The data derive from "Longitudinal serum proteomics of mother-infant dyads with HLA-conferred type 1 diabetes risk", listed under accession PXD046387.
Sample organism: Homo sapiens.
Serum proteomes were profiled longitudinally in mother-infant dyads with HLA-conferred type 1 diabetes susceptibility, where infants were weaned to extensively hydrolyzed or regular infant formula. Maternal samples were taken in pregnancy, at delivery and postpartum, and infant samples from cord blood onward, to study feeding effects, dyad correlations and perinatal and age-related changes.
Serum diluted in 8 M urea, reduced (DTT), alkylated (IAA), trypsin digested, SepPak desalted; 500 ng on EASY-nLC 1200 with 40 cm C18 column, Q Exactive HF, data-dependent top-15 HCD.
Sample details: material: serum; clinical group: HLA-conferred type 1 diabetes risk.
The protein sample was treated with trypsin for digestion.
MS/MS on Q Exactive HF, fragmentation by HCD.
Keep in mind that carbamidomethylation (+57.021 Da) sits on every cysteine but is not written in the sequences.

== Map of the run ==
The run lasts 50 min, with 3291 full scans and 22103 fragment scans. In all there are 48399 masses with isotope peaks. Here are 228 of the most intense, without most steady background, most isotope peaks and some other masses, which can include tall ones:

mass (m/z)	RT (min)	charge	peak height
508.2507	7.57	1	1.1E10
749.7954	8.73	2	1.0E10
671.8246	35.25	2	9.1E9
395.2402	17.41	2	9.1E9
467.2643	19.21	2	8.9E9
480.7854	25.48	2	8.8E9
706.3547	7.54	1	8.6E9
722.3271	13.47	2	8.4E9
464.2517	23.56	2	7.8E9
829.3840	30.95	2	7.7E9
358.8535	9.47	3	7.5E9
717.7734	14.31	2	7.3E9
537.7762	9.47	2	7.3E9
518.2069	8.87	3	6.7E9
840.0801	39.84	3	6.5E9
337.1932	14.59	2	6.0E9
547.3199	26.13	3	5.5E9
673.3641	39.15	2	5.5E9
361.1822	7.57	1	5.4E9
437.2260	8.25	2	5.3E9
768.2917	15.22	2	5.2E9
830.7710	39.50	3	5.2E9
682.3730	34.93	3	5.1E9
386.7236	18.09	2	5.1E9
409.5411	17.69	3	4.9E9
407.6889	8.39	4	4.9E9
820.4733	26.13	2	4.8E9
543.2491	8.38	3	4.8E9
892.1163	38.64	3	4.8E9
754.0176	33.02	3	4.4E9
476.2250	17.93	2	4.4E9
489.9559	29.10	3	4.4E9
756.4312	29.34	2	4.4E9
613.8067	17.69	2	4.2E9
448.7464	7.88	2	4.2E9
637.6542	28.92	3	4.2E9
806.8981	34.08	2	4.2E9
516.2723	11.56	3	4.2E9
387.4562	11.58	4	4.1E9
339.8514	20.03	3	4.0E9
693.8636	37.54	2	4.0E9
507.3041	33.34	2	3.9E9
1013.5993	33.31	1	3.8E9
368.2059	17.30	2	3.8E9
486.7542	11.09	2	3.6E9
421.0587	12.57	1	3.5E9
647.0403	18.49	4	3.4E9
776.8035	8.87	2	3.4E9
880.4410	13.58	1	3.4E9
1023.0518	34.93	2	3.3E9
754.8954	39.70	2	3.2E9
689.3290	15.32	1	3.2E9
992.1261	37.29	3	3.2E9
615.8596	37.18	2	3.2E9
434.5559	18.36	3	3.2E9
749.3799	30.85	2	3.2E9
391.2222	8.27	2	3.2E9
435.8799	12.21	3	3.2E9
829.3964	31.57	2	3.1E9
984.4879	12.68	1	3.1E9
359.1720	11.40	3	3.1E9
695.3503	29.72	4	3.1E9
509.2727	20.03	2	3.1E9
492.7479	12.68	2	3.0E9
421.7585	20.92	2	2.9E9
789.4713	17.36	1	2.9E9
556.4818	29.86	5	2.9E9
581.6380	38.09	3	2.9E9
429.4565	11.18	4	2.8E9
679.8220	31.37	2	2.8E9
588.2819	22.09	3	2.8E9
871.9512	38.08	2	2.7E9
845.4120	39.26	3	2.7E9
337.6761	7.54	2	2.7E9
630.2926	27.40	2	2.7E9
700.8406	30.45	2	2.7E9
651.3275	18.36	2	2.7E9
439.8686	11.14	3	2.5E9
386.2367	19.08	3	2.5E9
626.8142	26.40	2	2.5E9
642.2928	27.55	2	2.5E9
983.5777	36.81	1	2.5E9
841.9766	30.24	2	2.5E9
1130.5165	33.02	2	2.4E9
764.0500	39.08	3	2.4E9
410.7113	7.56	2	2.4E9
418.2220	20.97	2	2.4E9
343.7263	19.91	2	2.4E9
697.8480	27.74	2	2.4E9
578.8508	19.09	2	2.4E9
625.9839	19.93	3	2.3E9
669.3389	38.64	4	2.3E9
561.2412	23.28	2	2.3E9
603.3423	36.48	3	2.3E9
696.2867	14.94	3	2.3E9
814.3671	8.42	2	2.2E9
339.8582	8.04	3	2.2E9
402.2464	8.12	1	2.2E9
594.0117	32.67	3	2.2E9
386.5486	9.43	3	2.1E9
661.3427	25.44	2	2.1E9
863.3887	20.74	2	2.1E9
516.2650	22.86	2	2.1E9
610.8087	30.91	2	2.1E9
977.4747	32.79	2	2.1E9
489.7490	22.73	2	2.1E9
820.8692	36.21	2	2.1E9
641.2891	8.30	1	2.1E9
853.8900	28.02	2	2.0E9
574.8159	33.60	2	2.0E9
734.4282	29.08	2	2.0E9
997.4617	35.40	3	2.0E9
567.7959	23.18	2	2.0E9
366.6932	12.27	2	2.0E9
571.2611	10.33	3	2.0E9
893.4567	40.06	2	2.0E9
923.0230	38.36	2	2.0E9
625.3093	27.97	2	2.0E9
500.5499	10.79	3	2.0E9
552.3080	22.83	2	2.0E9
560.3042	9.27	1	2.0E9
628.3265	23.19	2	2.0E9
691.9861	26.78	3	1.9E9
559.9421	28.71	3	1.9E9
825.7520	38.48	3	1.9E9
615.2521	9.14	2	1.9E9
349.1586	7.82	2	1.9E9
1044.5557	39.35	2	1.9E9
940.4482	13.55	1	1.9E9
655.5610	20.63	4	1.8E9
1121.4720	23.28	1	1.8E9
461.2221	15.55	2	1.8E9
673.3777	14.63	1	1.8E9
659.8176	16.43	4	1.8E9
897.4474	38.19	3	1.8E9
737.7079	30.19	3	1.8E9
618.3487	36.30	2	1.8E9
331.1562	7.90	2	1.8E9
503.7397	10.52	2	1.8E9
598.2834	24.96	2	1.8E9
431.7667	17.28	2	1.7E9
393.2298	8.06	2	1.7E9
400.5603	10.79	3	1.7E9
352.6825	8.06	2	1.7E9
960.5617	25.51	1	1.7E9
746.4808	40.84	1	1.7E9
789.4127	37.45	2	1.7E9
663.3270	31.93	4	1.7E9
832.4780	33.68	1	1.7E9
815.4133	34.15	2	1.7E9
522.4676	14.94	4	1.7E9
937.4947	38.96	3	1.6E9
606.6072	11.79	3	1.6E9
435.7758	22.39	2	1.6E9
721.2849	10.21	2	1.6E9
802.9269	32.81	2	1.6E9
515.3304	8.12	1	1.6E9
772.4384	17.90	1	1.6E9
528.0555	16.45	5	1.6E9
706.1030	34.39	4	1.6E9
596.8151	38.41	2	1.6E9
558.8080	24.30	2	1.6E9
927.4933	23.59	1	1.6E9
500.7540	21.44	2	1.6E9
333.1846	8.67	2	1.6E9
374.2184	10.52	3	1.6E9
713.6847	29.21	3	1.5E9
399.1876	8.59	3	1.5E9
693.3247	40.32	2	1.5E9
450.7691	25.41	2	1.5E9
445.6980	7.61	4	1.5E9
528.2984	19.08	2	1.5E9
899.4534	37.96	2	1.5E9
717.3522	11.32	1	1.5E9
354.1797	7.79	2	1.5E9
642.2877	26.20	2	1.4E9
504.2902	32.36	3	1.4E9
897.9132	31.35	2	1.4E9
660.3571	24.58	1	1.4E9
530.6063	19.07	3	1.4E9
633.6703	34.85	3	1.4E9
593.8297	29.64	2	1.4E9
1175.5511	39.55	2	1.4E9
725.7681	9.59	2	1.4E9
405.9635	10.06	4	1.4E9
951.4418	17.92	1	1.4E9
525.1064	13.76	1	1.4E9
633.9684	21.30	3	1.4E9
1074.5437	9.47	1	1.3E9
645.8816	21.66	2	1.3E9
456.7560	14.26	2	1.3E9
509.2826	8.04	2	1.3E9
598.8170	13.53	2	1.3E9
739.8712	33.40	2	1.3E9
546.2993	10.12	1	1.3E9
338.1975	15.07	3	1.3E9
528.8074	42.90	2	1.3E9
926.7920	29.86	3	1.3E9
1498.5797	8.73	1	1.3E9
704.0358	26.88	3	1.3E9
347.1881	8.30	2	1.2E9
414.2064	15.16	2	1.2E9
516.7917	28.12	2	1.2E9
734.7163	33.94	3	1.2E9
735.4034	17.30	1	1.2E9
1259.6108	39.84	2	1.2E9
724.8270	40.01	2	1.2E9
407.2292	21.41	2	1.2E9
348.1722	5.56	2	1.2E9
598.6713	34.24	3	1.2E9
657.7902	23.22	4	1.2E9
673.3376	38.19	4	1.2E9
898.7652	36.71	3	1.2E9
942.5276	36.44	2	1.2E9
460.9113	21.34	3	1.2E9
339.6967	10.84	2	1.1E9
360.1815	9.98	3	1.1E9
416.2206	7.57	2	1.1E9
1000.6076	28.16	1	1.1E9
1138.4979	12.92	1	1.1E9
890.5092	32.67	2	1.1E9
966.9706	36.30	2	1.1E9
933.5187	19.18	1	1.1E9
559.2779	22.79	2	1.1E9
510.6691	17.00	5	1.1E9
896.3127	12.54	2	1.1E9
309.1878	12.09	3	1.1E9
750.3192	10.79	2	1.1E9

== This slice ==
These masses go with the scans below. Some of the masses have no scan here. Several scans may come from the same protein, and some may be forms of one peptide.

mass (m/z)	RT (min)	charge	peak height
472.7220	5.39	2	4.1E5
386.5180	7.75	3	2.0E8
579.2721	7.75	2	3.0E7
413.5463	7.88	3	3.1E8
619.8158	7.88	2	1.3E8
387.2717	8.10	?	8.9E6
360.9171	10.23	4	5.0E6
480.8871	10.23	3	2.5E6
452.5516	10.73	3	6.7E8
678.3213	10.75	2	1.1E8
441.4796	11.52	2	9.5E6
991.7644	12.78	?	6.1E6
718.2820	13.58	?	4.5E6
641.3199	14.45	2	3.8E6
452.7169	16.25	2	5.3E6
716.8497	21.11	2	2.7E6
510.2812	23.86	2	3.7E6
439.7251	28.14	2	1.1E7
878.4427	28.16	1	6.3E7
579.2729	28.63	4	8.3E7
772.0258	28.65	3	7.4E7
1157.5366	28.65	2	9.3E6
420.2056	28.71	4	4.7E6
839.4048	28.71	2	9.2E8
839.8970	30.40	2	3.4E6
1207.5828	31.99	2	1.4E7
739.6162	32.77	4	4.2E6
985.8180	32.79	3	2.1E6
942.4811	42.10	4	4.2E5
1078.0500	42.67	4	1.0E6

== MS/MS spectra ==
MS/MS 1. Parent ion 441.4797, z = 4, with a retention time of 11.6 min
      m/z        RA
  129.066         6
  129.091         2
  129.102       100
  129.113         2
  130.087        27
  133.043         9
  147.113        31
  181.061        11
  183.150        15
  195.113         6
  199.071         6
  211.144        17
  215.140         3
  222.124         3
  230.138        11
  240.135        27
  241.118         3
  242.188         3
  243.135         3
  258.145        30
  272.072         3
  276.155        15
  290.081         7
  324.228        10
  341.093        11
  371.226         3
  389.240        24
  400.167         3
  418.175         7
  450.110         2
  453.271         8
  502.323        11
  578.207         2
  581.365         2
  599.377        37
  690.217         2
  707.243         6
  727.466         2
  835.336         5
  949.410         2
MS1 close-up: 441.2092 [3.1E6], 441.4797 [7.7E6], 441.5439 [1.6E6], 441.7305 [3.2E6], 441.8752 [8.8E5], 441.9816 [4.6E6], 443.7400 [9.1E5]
Peaks accounted for: -
Assignment: unassigned

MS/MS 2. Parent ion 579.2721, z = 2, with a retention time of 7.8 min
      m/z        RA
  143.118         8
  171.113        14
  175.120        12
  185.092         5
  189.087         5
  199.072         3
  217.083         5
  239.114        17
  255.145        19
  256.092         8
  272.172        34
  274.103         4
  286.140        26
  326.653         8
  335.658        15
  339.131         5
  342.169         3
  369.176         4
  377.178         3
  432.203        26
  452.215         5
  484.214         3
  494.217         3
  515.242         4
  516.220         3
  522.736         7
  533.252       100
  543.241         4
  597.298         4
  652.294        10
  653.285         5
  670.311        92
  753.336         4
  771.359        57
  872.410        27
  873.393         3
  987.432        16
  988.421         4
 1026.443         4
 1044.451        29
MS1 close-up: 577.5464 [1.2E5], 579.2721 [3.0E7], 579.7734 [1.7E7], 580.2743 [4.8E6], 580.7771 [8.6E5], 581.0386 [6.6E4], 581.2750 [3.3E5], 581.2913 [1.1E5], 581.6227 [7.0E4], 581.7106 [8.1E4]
Peaks accounted for:
175.120	y1
272.172	y2
432.203	y3
533.252	y4
670.311	y5
335.658	y5++
771.359	y6
872.410	y7
987.432	y8
494.217	y8++
1044.451	y9
522.736	y9++
171.113	b2
286.140	b3
255.145	y2-NH3
515.242	y4-H2O
516.220	y4-NH3
652.294	y5-H2O
653.285	y5-NH3
326.653	y5-H2O++
377.178	y6-H2O++
1026.443	y9-H2O
369.176	b4-H2O
143.118	a2
189.087	int(DT-CO)
199.072	int(DT-H2O)
217.083	int(DT)
239.114	int(TH)
256.092	int(GDT-H2O)
274.103	int(GDT)
Assignment: LGDTTHTCPR (firm, 99%)
From: Immunoglobulin heavy constant gamma 3 (IGHG3, P01860)

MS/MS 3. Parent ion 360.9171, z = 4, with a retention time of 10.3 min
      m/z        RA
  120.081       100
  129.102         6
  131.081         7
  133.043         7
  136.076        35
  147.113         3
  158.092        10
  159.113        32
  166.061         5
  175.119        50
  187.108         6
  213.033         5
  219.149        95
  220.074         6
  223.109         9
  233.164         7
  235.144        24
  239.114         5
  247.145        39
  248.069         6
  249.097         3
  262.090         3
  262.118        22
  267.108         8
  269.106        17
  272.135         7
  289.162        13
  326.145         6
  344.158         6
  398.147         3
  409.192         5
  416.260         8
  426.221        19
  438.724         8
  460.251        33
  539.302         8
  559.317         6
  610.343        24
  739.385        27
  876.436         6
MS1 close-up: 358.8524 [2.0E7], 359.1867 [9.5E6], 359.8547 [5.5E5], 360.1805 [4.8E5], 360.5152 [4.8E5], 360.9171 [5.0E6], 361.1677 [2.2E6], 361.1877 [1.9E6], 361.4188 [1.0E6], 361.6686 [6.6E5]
Peaks accounted for:
175.119	y1
289.162	y2
426.221	y3
539.302	y4
610.343	y5
739.385	y6
876.436	y7
438.724	y7++
248.069	b2
158.092	y1-NH3
272.135	y2-NH3
409.192	y3-NH3
220.074	a2
398.147	int(MHE)
133.043	imm(C(cam))
Assignment: SCSVMHEALHNR (firm, 99%)
From: Immunoglobulin heavy constant gamma 3 (IGHG3, P01860)

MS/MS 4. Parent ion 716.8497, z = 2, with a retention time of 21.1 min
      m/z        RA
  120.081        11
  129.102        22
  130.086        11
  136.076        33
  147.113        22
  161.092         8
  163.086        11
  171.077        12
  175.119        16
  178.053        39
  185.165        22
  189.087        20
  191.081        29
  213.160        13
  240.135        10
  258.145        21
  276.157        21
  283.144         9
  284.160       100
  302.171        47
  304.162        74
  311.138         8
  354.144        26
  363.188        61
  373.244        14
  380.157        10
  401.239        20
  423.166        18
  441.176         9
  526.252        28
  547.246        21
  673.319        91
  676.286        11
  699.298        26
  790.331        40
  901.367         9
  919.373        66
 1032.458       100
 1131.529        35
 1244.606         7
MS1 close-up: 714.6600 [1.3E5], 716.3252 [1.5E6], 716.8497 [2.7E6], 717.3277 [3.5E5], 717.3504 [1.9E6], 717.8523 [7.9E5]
Peaks accounted for:
175.119	y1
304.162	y2
547.246	y5
676.286	y6
790.331	y7
919.373	y8
1032.458	y9
1131.529	y10
1244.606	y11
189.087	b2
302.171	b3
401.239	b4
901.367	y8-H2O
171.077	b2-H2O
284.160	b3-H2O
161.092	a2
373.244	a4
185.165	int(LV-CO)
213.160	int(LV)
Assignment: TSLVIENEAGDER (firm, 99%)
From: Inter-alpha-trypsin inhibitor heavy chain H2 (ITIH2, P19823)

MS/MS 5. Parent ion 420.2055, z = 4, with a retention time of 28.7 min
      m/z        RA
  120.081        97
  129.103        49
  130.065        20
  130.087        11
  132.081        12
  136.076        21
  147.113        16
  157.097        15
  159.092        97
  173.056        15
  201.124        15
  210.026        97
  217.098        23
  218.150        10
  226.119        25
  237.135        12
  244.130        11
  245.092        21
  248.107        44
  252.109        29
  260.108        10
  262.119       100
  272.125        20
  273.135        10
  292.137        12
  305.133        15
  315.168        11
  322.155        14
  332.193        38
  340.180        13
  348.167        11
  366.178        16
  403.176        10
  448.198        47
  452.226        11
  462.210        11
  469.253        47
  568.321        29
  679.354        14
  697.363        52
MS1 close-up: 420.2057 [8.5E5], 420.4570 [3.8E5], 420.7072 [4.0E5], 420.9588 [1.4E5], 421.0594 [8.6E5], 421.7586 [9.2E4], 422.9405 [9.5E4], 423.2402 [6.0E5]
Peaks accounted for:
147.113	y1
218.150	y2
332.193	y3
469.253	y4
568.321	y5
697.363	y6
262.119	b2
448.198	b3
129.103	y1-H2O
130.087	y1-NH3
201.124	y2-NH3
315.168	y3-NH3
452.226	y4-NH3
679.354	y6-H2O
340.180	y6-H2O++
245.092	b2-NH3
157.097	int(GV)
173.056	int(DG)
237.135	int(VH)
252.109	int(HN)
272.125	int(VDG)
348.167	int(EVH-H2O)
366.178	int(EVH)
120.081	imm(F)
136.076	imm(Y)
159.092	imm(W)
Assignment: FNWYVDGVEVHNAK (firm, 99%)
From: Immunoglobulin gamma-1 heavy chain (P0DOX5) (or a close relative)

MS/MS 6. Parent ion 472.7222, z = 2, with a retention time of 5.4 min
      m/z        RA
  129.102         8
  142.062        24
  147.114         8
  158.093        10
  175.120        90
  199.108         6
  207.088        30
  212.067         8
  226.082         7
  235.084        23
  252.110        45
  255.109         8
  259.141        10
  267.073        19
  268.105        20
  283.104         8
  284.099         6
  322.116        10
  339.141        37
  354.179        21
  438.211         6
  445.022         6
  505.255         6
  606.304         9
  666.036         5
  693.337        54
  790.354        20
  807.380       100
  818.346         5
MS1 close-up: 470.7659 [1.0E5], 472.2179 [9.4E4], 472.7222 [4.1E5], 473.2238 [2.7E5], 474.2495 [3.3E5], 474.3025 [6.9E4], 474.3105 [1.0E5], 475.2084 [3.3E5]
Peaks accounted for:
175.120	y1
505.255	y4
606.304	y5
693.337	y6
807.380	y7
252.110	b2
339.141	b3
158.093	y1-NH3
790.354	y7-NH3
235.084	b2-NH3
322.116	b3-NH3
Assignment: HNSTGCLR (firm, 99%)
From: Clusterin (CLU, P10909)

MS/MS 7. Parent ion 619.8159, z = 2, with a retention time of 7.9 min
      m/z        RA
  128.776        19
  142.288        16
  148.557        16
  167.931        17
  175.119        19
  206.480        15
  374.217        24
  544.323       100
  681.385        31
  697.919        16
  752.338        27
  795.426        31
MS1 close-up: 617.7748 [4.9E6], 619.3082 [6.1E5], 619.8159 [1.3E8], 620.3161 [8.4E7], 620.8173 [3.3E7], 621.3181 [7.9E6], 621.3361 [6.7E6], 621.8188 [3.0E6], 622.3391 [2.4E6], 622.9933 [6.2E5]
Peaks accounted for:
175.119	y1
374.217	y3
544.323	y5
681.385	y6
795.426	y7
752.338	b7
Assignment: LSNENHGIAQR (firm, 99%)
From: Inter-alpha-trypsin inhibitor heavy chain H2 (ITIH2, P19823)

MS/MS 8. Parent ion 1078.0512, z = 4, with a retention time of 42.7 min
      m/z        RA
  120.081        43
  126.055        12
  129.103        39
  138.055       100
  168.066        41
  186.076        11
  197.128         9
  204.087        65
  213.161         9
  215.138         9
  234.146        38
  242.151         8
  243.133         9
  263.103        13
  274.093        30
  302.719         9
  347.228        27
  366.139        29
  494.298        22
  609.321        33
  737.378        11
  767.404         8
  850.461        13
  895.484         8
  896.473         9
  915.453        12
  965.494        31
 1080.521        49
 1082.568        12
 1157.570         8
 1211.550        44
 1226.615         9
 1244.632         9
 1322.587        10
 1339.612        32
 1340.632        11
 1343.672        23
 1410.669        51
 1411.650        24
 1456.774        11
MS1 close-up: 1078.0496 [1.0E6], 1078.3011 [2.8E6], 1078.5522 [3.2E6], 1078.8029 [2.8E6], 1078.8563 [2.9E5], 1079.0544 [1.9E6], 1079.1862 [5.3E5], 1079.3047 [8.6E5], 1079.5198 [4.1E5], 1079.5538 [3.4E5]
Peaks accounted for:
234.146	y2
347.228	y3
494.298	y4
609.321	y5
737.378	y6
850.461	y7
965.494	y8
1080.521	y9
1211.550	y10
1339.612	y11
1410.669	y12
263.103	b2
915.453	b8
1157.570	b10
1244.632	b11
1343.672	b12
1456.774	b13
129.103	y1-H2O
1322.587	y11-NH3
1226.615	b11-H2O
197.128	int(IT-H2O)
213.161	int(VI)
215.138	int(IT)
242.151	int(QI)
243.133	int(IE)
120.081	imm(F)
Assignment: FDPAKLDQIESVITATSANTQLVLETLAQMDDLQDFLSK (good, 90%)
From: Inter-alpha-trypsin inhibitor heavy chain H2 (ITIH2, P19823)

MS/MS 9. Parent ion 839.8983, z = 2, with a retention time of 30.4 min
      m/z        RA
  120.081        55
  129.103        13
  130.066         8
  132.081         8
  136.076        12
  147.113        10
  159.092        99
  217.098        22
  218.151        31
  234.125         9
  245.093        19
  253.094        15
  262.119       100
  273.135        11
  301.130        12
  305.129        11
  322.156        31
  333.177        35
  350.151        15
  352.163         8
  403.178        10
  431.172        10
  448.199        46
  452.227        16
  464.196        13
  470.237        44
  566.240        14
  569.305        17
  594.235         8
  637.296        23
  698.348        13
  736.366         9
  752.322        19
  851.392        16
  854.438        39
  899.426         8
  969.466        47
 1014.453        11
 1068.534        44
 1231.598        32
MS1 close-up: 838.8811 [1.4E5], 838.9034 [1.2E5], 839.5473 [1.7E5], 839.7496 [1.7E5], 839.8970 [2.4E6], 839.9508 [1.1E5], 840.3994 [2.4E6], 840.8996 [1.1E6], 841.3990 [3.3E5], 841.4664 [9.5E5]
Relative to scan 5, the neutral mass is about 0.99 Da heavier. Recurring here: that scan's b2, b3, y1 and y2. Moved by the same mass: scan 5's y3 to 333.177, y4 to 470.237, y5 to 569.305, y6 to 698.348.
Peaks accounted for:
147.113	y1
218.151	y2
333.177	y3
470.237	y4
569.305	y5
698.348	y6
854.438	y8
969.466	y9
1068.534	y10
1231.598	y11
262.119	b2
448.199	b3
129.103	y1-H2O
452.227	y4-H2O
245.093	b2-NH3
431.172	b3-NH3
594.235	b4-NH3
234.125	a2
253.094	int(HN[+0.9840])
273.135	int(NW-CO)
301.130	int(NW)
322.156	int(WY-CO)
350.151	int(WY)
352.163	int(VHN[+0.9840])
464.196	int(NWY)
120.081	imm(F)
136.076	imm(Y)
159.092	imm(W)
Assignment: FNWYVDGVEVHN[+0.9840]AK (firm, 99%)
From: Immunoglobulin gamma-1 heavy chain (P0DOX5) (or a close relative)

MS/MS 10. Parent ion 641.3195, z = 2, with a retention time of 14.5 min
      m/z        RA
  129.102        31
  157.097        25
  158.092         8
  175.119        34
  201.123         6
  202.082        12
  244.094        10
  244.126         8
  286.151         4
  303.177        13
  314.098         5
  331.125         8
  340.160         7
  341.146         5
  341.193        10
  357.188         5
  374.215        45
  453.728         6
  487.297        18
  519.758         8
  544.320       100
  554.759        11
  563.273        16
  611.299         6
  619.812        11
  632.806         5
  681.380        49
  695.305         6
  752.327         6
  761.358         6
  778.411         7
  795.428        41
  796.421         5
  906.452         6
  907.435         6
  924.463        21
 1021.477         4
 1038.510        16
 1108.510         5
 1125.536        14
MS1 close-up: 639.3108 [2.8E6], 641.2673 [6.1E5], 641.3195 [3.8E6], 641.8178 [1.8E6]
Compared with scan 7, this peptide measures about 43.01 Da heavier. Shared peaks include that scan's y1, y3, y5, y6 and y7.
Peaks accounted for:
175.119	y1
303.177	y2
374.215	y3
487.297	y4
544.320	y5
681.380	y6
341.193	y6++
795.428	y7
924.463	y8
1038.510	y9
519.758	y9++
1125.536	y10
563.273	y10++
157.097	b1
244.126	b2
158.092	y1-NH3
286.151	y2-NH3
357.188	y3-NH3
906.452	y8-H2O
907.435	y8-NH3
453.728	y8-H2O++
1021.477	y9-NH3
1108.510	y10-NH3
554.759	y10-NH3++
340.160	b3-H2O
341.146	b3-NH3
129.102	a1
632.806	parent-NH3++
202.082	int(SN)
244.094	int(NE)
331.125	int(SNE)
Assignment: [+43.0058]-LSNENHGIAQR (good, 90%)
From: Inter-alpha-trypsin inhibitor heavy chain H2 (ITIH2, P19823)

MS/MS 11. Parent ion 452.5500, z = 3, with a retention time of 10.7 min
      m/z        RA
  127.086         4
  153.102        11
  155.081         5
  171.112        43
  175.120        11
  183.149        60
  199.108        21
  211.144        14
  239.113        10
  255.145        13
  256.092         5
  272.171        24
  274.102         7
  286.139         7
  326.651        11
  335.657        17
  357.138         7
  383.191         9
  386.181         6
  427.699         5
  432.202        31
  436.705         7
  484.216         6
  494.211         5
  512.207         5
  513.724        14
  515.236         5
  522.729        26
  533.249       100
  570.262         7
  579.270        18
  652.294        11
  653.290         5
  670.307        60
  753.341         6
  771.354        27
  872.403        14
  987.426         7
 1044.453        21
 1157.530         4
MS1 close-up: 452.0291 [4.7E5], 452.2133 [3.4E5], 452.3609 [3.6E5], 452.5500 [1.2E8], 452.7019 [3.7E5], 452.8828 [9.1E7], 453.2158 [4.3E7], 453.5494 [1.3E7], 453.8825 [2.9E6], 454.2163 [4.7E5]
Compared with scan 2, this peptide measures about 198.10 Da heavier. Shared peaks include that scan's y4, y5, y5++, y6, y7, y8, y9 and y9++.
Peaks accounted for:
175.120	y1
272.171	y2
432.202	y3
533.249	y4
670.307	y5
335.657	y5++
771.354	y6
386.181	y6++
872.403	y7
436.705	y7++
987.426	y8
1044.453	y9
522.729	y9++
1157.530	y10
579.270	y10++
199.108	b2
255.145	y2-NH3
515.236	y4-H2O
652.294	y5-H2O
326.651	y5-H2O++
753.341	y6-H2O
427.699	y7-H2O++
513.724	y9-H2O++
570.262	y10-H2O++
171.112	a2
183.149	int(PL-CO)
211.144	int(PL)
239.113	int(TH)
256.092	int(GDT-H2O)
274.102	int(GDT)
286.139	int(LGD)
383.191	int(PLGD)
Assignment: TPLGDTTHTCPR (firm, 99%)
From: Immunoglobulin heavy constant gamma 3 (IGHG3, P01860)

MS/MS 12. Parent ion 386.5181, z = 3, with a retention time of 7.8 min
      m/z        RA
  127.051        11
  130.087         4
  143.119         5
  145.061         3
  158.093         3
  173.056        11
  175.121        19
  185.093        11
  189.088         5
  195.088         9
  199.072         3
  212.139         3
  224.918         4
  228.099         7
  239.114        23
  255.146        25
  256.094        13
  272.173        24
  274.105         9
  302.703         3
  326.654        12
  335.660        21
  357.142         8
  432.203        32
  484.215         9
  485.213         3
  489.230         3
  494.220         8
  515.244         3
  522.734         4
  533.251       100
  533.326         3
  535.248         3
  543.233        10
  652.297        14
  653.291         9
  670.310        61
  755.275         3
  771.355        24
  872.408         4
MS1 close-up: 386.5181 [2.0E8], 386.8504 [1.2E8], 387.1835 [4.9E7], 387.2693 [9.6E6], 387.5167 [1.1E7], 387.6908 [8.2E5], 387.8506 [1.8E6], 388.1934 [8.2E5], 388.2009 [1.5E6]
Same neutral mass as scan 2, in a different charge state and at about the same time. The peaks in common include scan 2's y3, y4, y5, y5++, y6, y7, y8++ and y9++.
Peaks accounted for:
175.121	y1
272.173	y2
432.203	y3
533.251	y4
670.310	y5
335.660	y5++
771.355	y6
872.408	y7
494.220	y8++
522.734	y9++
158.093	y1-NH3
255.146	y2-NH3
515.244	y4-H2O
652.297	y5-H2O
653.291	y5-NH3
326.654	y5-H2O++
485.213	y8-H2O++
143.119	a2
145.061	int(GD-CO)
173.056	int(GD)
239.114	int(TH)
256.094	int(GDT-H2O)
274.105	int(GDT)
Assignment: LGDTTHTCPR (firm, 99%)
From: Immunoglobulin heavy constant gamma 3 (IGHG3, P01860)

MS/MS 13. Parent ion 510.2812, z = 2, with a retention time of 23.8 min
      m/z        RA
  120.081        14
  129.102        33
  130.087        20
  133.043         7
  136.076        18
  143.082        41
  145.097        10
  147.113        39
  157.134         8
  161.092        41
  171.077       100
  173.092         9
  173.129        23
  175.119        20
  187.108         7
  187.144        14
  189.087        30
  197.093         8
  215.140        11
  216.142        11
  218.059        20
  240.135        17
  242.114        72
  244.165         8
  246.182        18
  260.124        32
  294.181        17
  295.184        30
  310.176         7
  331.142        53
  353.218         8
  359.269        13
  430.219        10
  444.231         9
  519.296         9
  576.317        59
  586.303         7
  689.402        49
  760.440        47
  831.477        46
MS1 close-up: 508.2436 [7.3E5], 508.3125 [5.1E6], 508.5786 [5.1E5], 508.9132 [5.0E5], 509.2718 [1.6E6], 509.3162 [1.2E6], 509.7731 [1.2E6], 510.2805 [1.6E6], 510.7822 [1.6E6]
Peaks accounted for:
147.113	y1
246.182	y2
359.269	y3
519.296	y4
576.317	y5
689.402	y6
760.440	y7
831.477	y8
189.087	b2
260.124	b3
129.102	y1-H2O
130.087	y1-NH3
171.077	b2-H2O
242.114	b3-H2O
161.092	a2
143.082	int(AA)
145.097	int(TA-CO)
173.092	int(TA)
218.059	int(GC)
331.142	int(LGC)
444.231	int(LGCL)
133.043	imm(C(cam))
Assignment: STAALGCLVK (firm, 99%)
From: Immunoglobulin heavy constant gamma 2 (IGHG2, P01859) (or a close relative)

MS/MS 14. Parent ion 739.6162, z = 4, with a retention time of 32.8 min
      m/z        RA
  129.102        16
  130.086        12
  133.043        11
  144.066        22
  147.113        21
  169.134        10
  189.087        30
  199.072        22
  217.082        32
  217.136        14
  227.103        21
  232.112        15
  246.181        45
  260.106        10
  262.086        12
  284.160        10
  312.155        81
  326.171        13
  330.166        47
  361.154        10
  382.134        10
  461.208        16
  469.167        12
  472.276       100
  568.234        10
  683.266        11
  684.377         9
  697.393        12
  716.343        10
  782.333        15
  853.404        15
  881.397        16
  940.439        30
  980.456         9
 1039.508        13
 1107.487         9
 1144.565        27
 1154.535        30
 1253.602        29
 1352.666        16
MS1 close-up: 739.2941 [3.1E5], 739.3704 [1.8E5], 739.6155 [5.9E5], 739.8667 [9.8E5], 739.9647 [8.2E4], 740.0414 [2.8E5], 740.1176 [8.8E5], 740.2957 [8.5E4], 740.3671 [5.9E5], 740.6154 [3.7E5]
Peaks accounted for:
147.113	y1
246.181	y2
472.276	y4
716.343	y6
853.404	y7
940.439	y8
1039.508	y9
1154.535	y10
1253.602	y11
1352.666	y12
217.082	b2
330.166	b3
461.208	b4
1144.565	b10
129.102	y1-H2O
130.086	y1-NH3
199.072	b2-H2O
312.155	b3-H2O
189.087	a2
227.103	int(PE)
232.112	int(CV-CO)
260.106	int(CV)
262.086	int(TC)
326.171	int(PEV)
361.154	int(VTC)
382.134	int(HED)
469.167	int(SHED)
133.043	imm(C(cam))
Assignment: DTLMISRTPEVTCVVVDVSHEDPEVK (firm, 99%)
From: Immunoglobulin gamma-1 heavy chain (P0DOX5) (or a close relative)

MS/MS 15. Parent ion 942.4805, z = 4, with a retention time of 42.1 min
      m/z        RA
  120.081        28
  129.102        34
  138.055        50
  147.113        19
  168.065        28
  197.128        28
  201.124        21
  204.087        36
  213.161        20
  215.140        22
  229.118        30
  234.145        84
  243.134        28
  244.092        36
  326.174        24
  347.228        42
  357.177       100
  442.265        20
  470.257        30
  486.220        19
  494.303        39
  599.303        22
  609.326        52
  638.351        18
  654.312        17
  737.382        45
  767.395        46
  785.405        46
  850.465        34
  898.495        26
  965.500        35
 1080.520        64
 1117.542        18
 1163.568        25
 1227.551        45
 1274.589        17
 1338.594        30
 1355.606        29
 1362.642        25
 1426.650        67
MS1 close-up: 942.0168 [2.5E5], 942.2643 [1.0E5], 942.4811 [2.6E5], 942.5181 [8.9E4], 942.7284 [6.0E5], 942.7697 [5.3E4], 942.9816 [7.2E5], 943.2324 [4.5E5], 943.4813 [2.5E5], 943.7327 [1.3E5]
Compared with scan 8, this peptide measures about 542.28 Da lighter. The peaks in common include scan 8's y2, y3, y4, y5, y6, y7, y8 and y9.
Peaks accounted for:
147.113	y1
234.145	y2
347.228	y3
494.303	y4
609.326	y5
737.382	y6
850.465	y7
965.500	y8
1080.520	y9
1227.551	y10
1355.606	y11
1426.650	y12
229.118	b2
357.177	b3
470.257	b4
599.303	b5
785.405	b7
898.495	b8
129.102	y1-H2O
1338.594	y11-NH3
767.395	b7-H2O
201.124	a2
442.265	a4
197.128	int(IT-H2O)
213.161	int(VI)
215.140	int(IT)
243.134	int(IE)
244.092	int(DQ)
486.220	int(DQIE)
120.081	imm(F)
Assignment: LDQIESVITATSANTQLVLETLAQM[+15.9949]DDLQDFLSK (firm, 99%)
From: Inter-alpha-trypsin inhibitor heavy chain H2 (ITIH2, P19823)

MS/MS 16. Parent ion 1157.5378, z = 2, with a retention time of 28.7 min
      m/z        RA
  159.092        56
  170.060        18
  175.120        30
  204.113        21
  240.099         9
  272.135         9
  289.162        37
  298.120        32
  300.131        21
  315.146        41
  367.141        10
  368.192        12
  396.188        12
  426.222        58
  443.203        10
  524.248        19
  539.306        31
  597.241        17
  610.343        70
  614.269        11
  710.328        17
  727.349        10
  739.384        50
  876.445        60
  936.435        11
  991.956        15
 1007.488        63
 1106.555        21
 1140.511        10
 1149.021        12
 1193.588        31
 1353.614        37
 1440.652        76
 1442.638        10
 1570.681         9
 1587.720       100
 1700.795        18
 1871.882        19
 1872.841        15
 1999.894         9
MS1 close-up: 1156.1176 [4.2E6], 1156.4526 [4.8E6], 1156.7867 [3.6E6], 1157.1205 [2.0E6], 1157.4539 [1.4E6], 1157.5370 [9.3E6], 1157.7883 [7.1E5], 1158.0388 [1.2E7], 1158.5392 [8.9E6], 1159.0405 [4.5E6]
Against scan 3, this peptide measures about 873.42 Da heavier. The peaks in common include scan 3's y1, y2, y3, y4, y5, y6 and y7.
Peaks accounted for:
175.120	y1
289.162	y2
426.222	y3
539.306	y4
610.343	y5
739.384	y6
876.445	y7
1007.488	y8
1106.555	y9
1193.588	y10
1353.614	y11
1440.652	y12
1587.720	y13
1700.795	y14
1871.882	y16
936.435	y16++
315.146	b2
443.203	b3
614.269	b5
727.349	b6
272.135	y2-NH3
1570.681	y13-NH3
991.956	y17-NH3++
298.120	b2-NH3
597.241	b5-NH3
710.328	b6-NH3
1149.021	parent-NH3++
300.131	int(QGN)
159.092	imm(W)
Assignment: WQQGNIFSCSVMHEALHNR (firm, 99%)
From: Immunoglobulin heavy constant gamma 3 (IGHG3, P01860)

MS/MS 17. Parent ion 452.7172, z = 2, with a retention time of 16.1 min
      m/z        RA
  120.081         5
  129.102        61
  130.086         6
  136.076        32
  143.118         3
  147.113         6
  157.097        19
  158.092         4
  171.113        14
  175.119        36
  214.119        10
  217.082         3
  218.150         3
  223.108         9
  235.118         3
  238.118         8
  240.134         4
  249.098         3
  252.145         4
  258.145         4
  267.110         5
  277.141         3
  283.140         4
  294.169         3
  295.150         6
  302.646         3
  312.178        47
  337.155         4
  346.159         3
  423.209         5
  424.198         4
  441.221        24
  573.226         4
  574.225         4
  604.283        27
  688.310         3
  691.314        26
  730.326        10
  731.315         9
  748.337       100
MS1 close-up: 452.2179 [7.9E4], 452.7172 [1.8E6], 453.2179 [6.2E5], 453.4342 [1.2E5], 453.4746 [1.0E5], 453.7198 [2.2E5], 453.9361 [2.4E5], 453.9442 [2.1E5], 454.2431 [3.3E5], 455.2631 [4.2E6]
Peaks accounted for:
175.119	y1
312.178	y2
441.221	y3
604.283	y4
302.646	y4++
691.314	y5
346.159	y5++
748.337	y6
157.097	b1
214.119	b2
158.092	y1-NH3
294.169	y2-H2O
295.150	y2-NH3
423.209	y3-H2O
424.198	y3-NH3
337.155	y5-H2O++
731.315	y6-NH3
283.140	b3-H2O
129.102	a1
249.098	int(EH-H2O)
267.110	int(EH)
136.076	imm(Y)
Assignment: [+43.0058]-LGSYEHR (good, 90%)
From: Inter-alpha-trypsin inhibitor heavy chain H2 (ITIH2, P19823)

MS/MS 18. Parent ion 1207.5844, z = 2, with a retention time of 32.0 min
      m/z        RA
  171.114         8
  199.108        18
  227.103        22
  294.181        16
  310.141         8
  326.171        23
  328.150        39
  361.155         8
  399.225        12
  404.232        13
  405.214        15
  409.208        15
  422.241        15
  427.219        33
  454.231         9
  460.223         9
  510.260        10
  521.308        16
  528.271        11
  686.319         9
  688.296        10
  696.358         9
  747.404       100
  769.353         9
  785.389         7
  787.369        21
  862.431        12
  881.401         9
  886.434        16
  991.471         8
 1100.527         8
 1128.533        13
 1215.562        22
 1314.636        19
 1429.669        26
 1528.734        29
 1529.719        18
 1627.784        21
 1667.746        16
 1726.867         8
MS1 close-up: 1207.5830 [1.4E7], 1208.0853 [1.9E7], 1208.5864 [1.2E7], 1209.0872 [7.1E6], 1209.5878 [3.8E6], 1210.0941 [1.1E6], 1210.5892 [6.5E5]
Peaks accounted for:
294.181	y2
422.241	y3
521.308	y4
747.404	y6
862.431	y7
991.471	y8
1128.533	y9
1215.562	y10
1314.636	y11
1429.669	y12
1528.734	y13
1627.784	y14
1726.867	y15
199.108	b2
328.150	b3
427.219	b4
528.271	b5
688.296	b6
787.369	b7
886.434	b8
1100.527	b10
1667.746	b15
404.232	y3-H2O
405.214	y3-NH3
310.141	b3-H2O
409.208	b4-H2O
510.260	b5-H2O
769.353	b7-H2O
171.114	a2
399.225	a4
227.103	int(PE)
326.171	int(PEV)
361.155	int(VTC)
454.231	int(PEVQ)
460.223	int(VTCV)
686.319	int(PEVTCV)
Assignment: TPEVTCVVVDVSHEDPEVQFK (firm, 99%)
From: Immunoglobulin heavy constant gamma 3 (IGHG3, P01860)

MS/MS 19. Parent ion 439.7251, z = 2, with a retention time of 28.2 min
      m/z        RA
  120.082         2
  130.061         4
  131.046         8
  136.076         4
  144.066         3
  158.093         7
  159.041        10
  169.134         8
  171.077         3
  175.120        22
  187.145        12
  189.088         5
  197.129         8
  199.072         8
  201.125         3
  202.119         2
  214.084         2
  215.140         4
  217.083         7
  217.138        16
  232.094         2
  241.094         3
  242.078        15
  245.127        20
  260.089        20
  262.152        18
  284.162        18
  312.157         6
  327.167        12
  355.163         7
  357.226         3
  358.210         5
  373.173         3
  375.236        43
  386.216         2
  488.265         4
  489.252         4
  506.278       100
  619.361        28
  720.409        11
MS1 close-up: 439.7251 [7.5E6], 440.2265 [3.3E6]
Peaks accounted for:
175.120	y1
262.152	y2
375.236	y3
506.278	y4
619.361	y5
720.409	y6
159.041	b1
260.089	b2
373.173	b3
158.093	y1-NH3
245.127	y2-NH3
357.226	y3-H2O
358.210	y3-NH3
488.265	y4-H2O
489.252	y4-NH3
242.078	b2-H2O
355.163	b3-H2O
131.046	a1
232.094	a2
187.145	int(TL-CO)
197.129	int(TL-H2O)
201.125	int(IS)
215.140	int(TL)
Assignment: [+43.0058]-DTLMISR (good, 90%)
From: Immunoglobulin gamma-1 heavy chain (P0DOX5) (or a close relative)

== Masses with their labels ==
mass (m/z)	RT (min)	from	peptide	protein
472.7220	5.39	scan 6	HNSTGCLR	CLU
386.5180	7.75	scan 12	LGDTTHTCPR	IGHG3
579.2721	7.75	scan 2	LGDTTHTCPR	IGHG3
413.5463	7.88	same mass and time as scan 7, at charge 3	LSNENHGIAQR	ITIH2
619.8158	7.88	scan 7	LSNENHGIAQR	ITIH2
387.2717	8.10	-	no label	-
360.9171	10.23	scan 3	SCSVMHEALHNR	IGHG3
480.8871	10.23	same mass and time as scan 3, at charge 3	SCSVMHEALHNR	IGHG3
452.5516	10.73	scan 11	TPLGDTTHTCPR	IGHG3
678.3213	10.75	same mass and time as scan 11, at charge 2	TPLGDTTHTCPR	IGHG3
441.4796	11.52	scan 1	no label	-
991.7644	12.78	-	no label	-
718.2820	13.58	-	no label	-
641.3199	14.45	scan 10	[+43.0058]-LSNENHGIAQR	ITIH2
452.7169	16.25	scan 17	[+43.0058]-LGSYEHR	ITIH2
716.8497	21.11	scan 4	TSLVIENEAGDER	ITIH2
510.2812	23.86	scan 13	STAALGCLVK	IGHG2 (or a close relative)
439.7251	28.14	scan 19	[+43.0058]-DTLMISR	Immunoglobulin gamma-1 heavy chain (P0DOX5) (or a close relative)
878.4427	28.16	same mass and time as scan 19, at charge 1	[+43.0058]-DTLMISR	Immunoglobulin gamma-1 heavy chain (P0DOX5) (or a close relative)
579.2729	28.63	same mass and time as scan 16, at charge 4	WQQGNIFSCSVMHEALHNR	IGHG3
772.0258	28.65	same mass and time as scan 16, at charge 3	WQQGNIFSCSVMHEALHNR	IGHG3
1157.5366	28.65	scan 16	WQQGNIFSCSVMHEALHNR	IGHG3
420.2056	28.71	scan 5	FNWYVDGVEVHNAK	Immunoglobulin gamma-1 heavy chain (P0DOX5) (or a close relative)
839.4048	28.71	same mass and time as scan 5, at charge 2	FNWYVDGVEVHNAK	Immunoglobulin gamma-1 heavy chain (P0DOX5) (or a close relative)
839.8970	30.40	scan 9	FNWYVDGVEVHN[+0.9840]AK	Immunoglobulin gamma-1 heavy chain (P0DOX5) (or a close relative)
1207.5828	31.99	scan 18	TPEVTCVVVDVSHEDPEVQFK	IGHG3
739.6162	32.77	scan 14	DTLMISRTPEVTCVVVDVSHEDPEVK	Immunoglobulin gamma-1 heavy chain (P0DOX5) (or a close relative)
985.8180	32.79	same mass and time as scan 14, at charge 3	DTLMISRTPEVTCVVVDVSHEDPEVK	Immunoglobulin gamma-1 heavy chain (P0DOX5) (or a close relative)
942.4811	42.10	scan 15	LDQIESVITATSANTQLVLETLAQM[+15.9949]DDLQDFLSK	ITIH2
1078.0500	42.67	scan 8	FDPAKLDQIESVITATSANTQLVLETLAQMDDLQDFLSK	ITIH2

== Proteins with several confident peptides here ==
- Scans 2, 3, 11, 12, 16 and 18: 5 peptides of Immunoglobulin heavy constant gamma 3 (IGHG3, P01860). These scans cover residues 102-113, 186-206 and 347-365 of its 446 residues.
- Scans 4, 7, 8, 10, 15 and 17: 5 peptides of Inter-alpha-trypsin inhibitor heavy chain H2 (ITIH2, P19823). These scans cover residues 191-197, 465-475, 533-571 and 626-638 of its 946 residues.
- Scans 5, 9, 14 and 19: 3 peptides of Immunoglobulin gamma-1 heavy chain (P0DOX5). These scans cover residues 251-290 of its 449 residues. Each could also come from a close relative.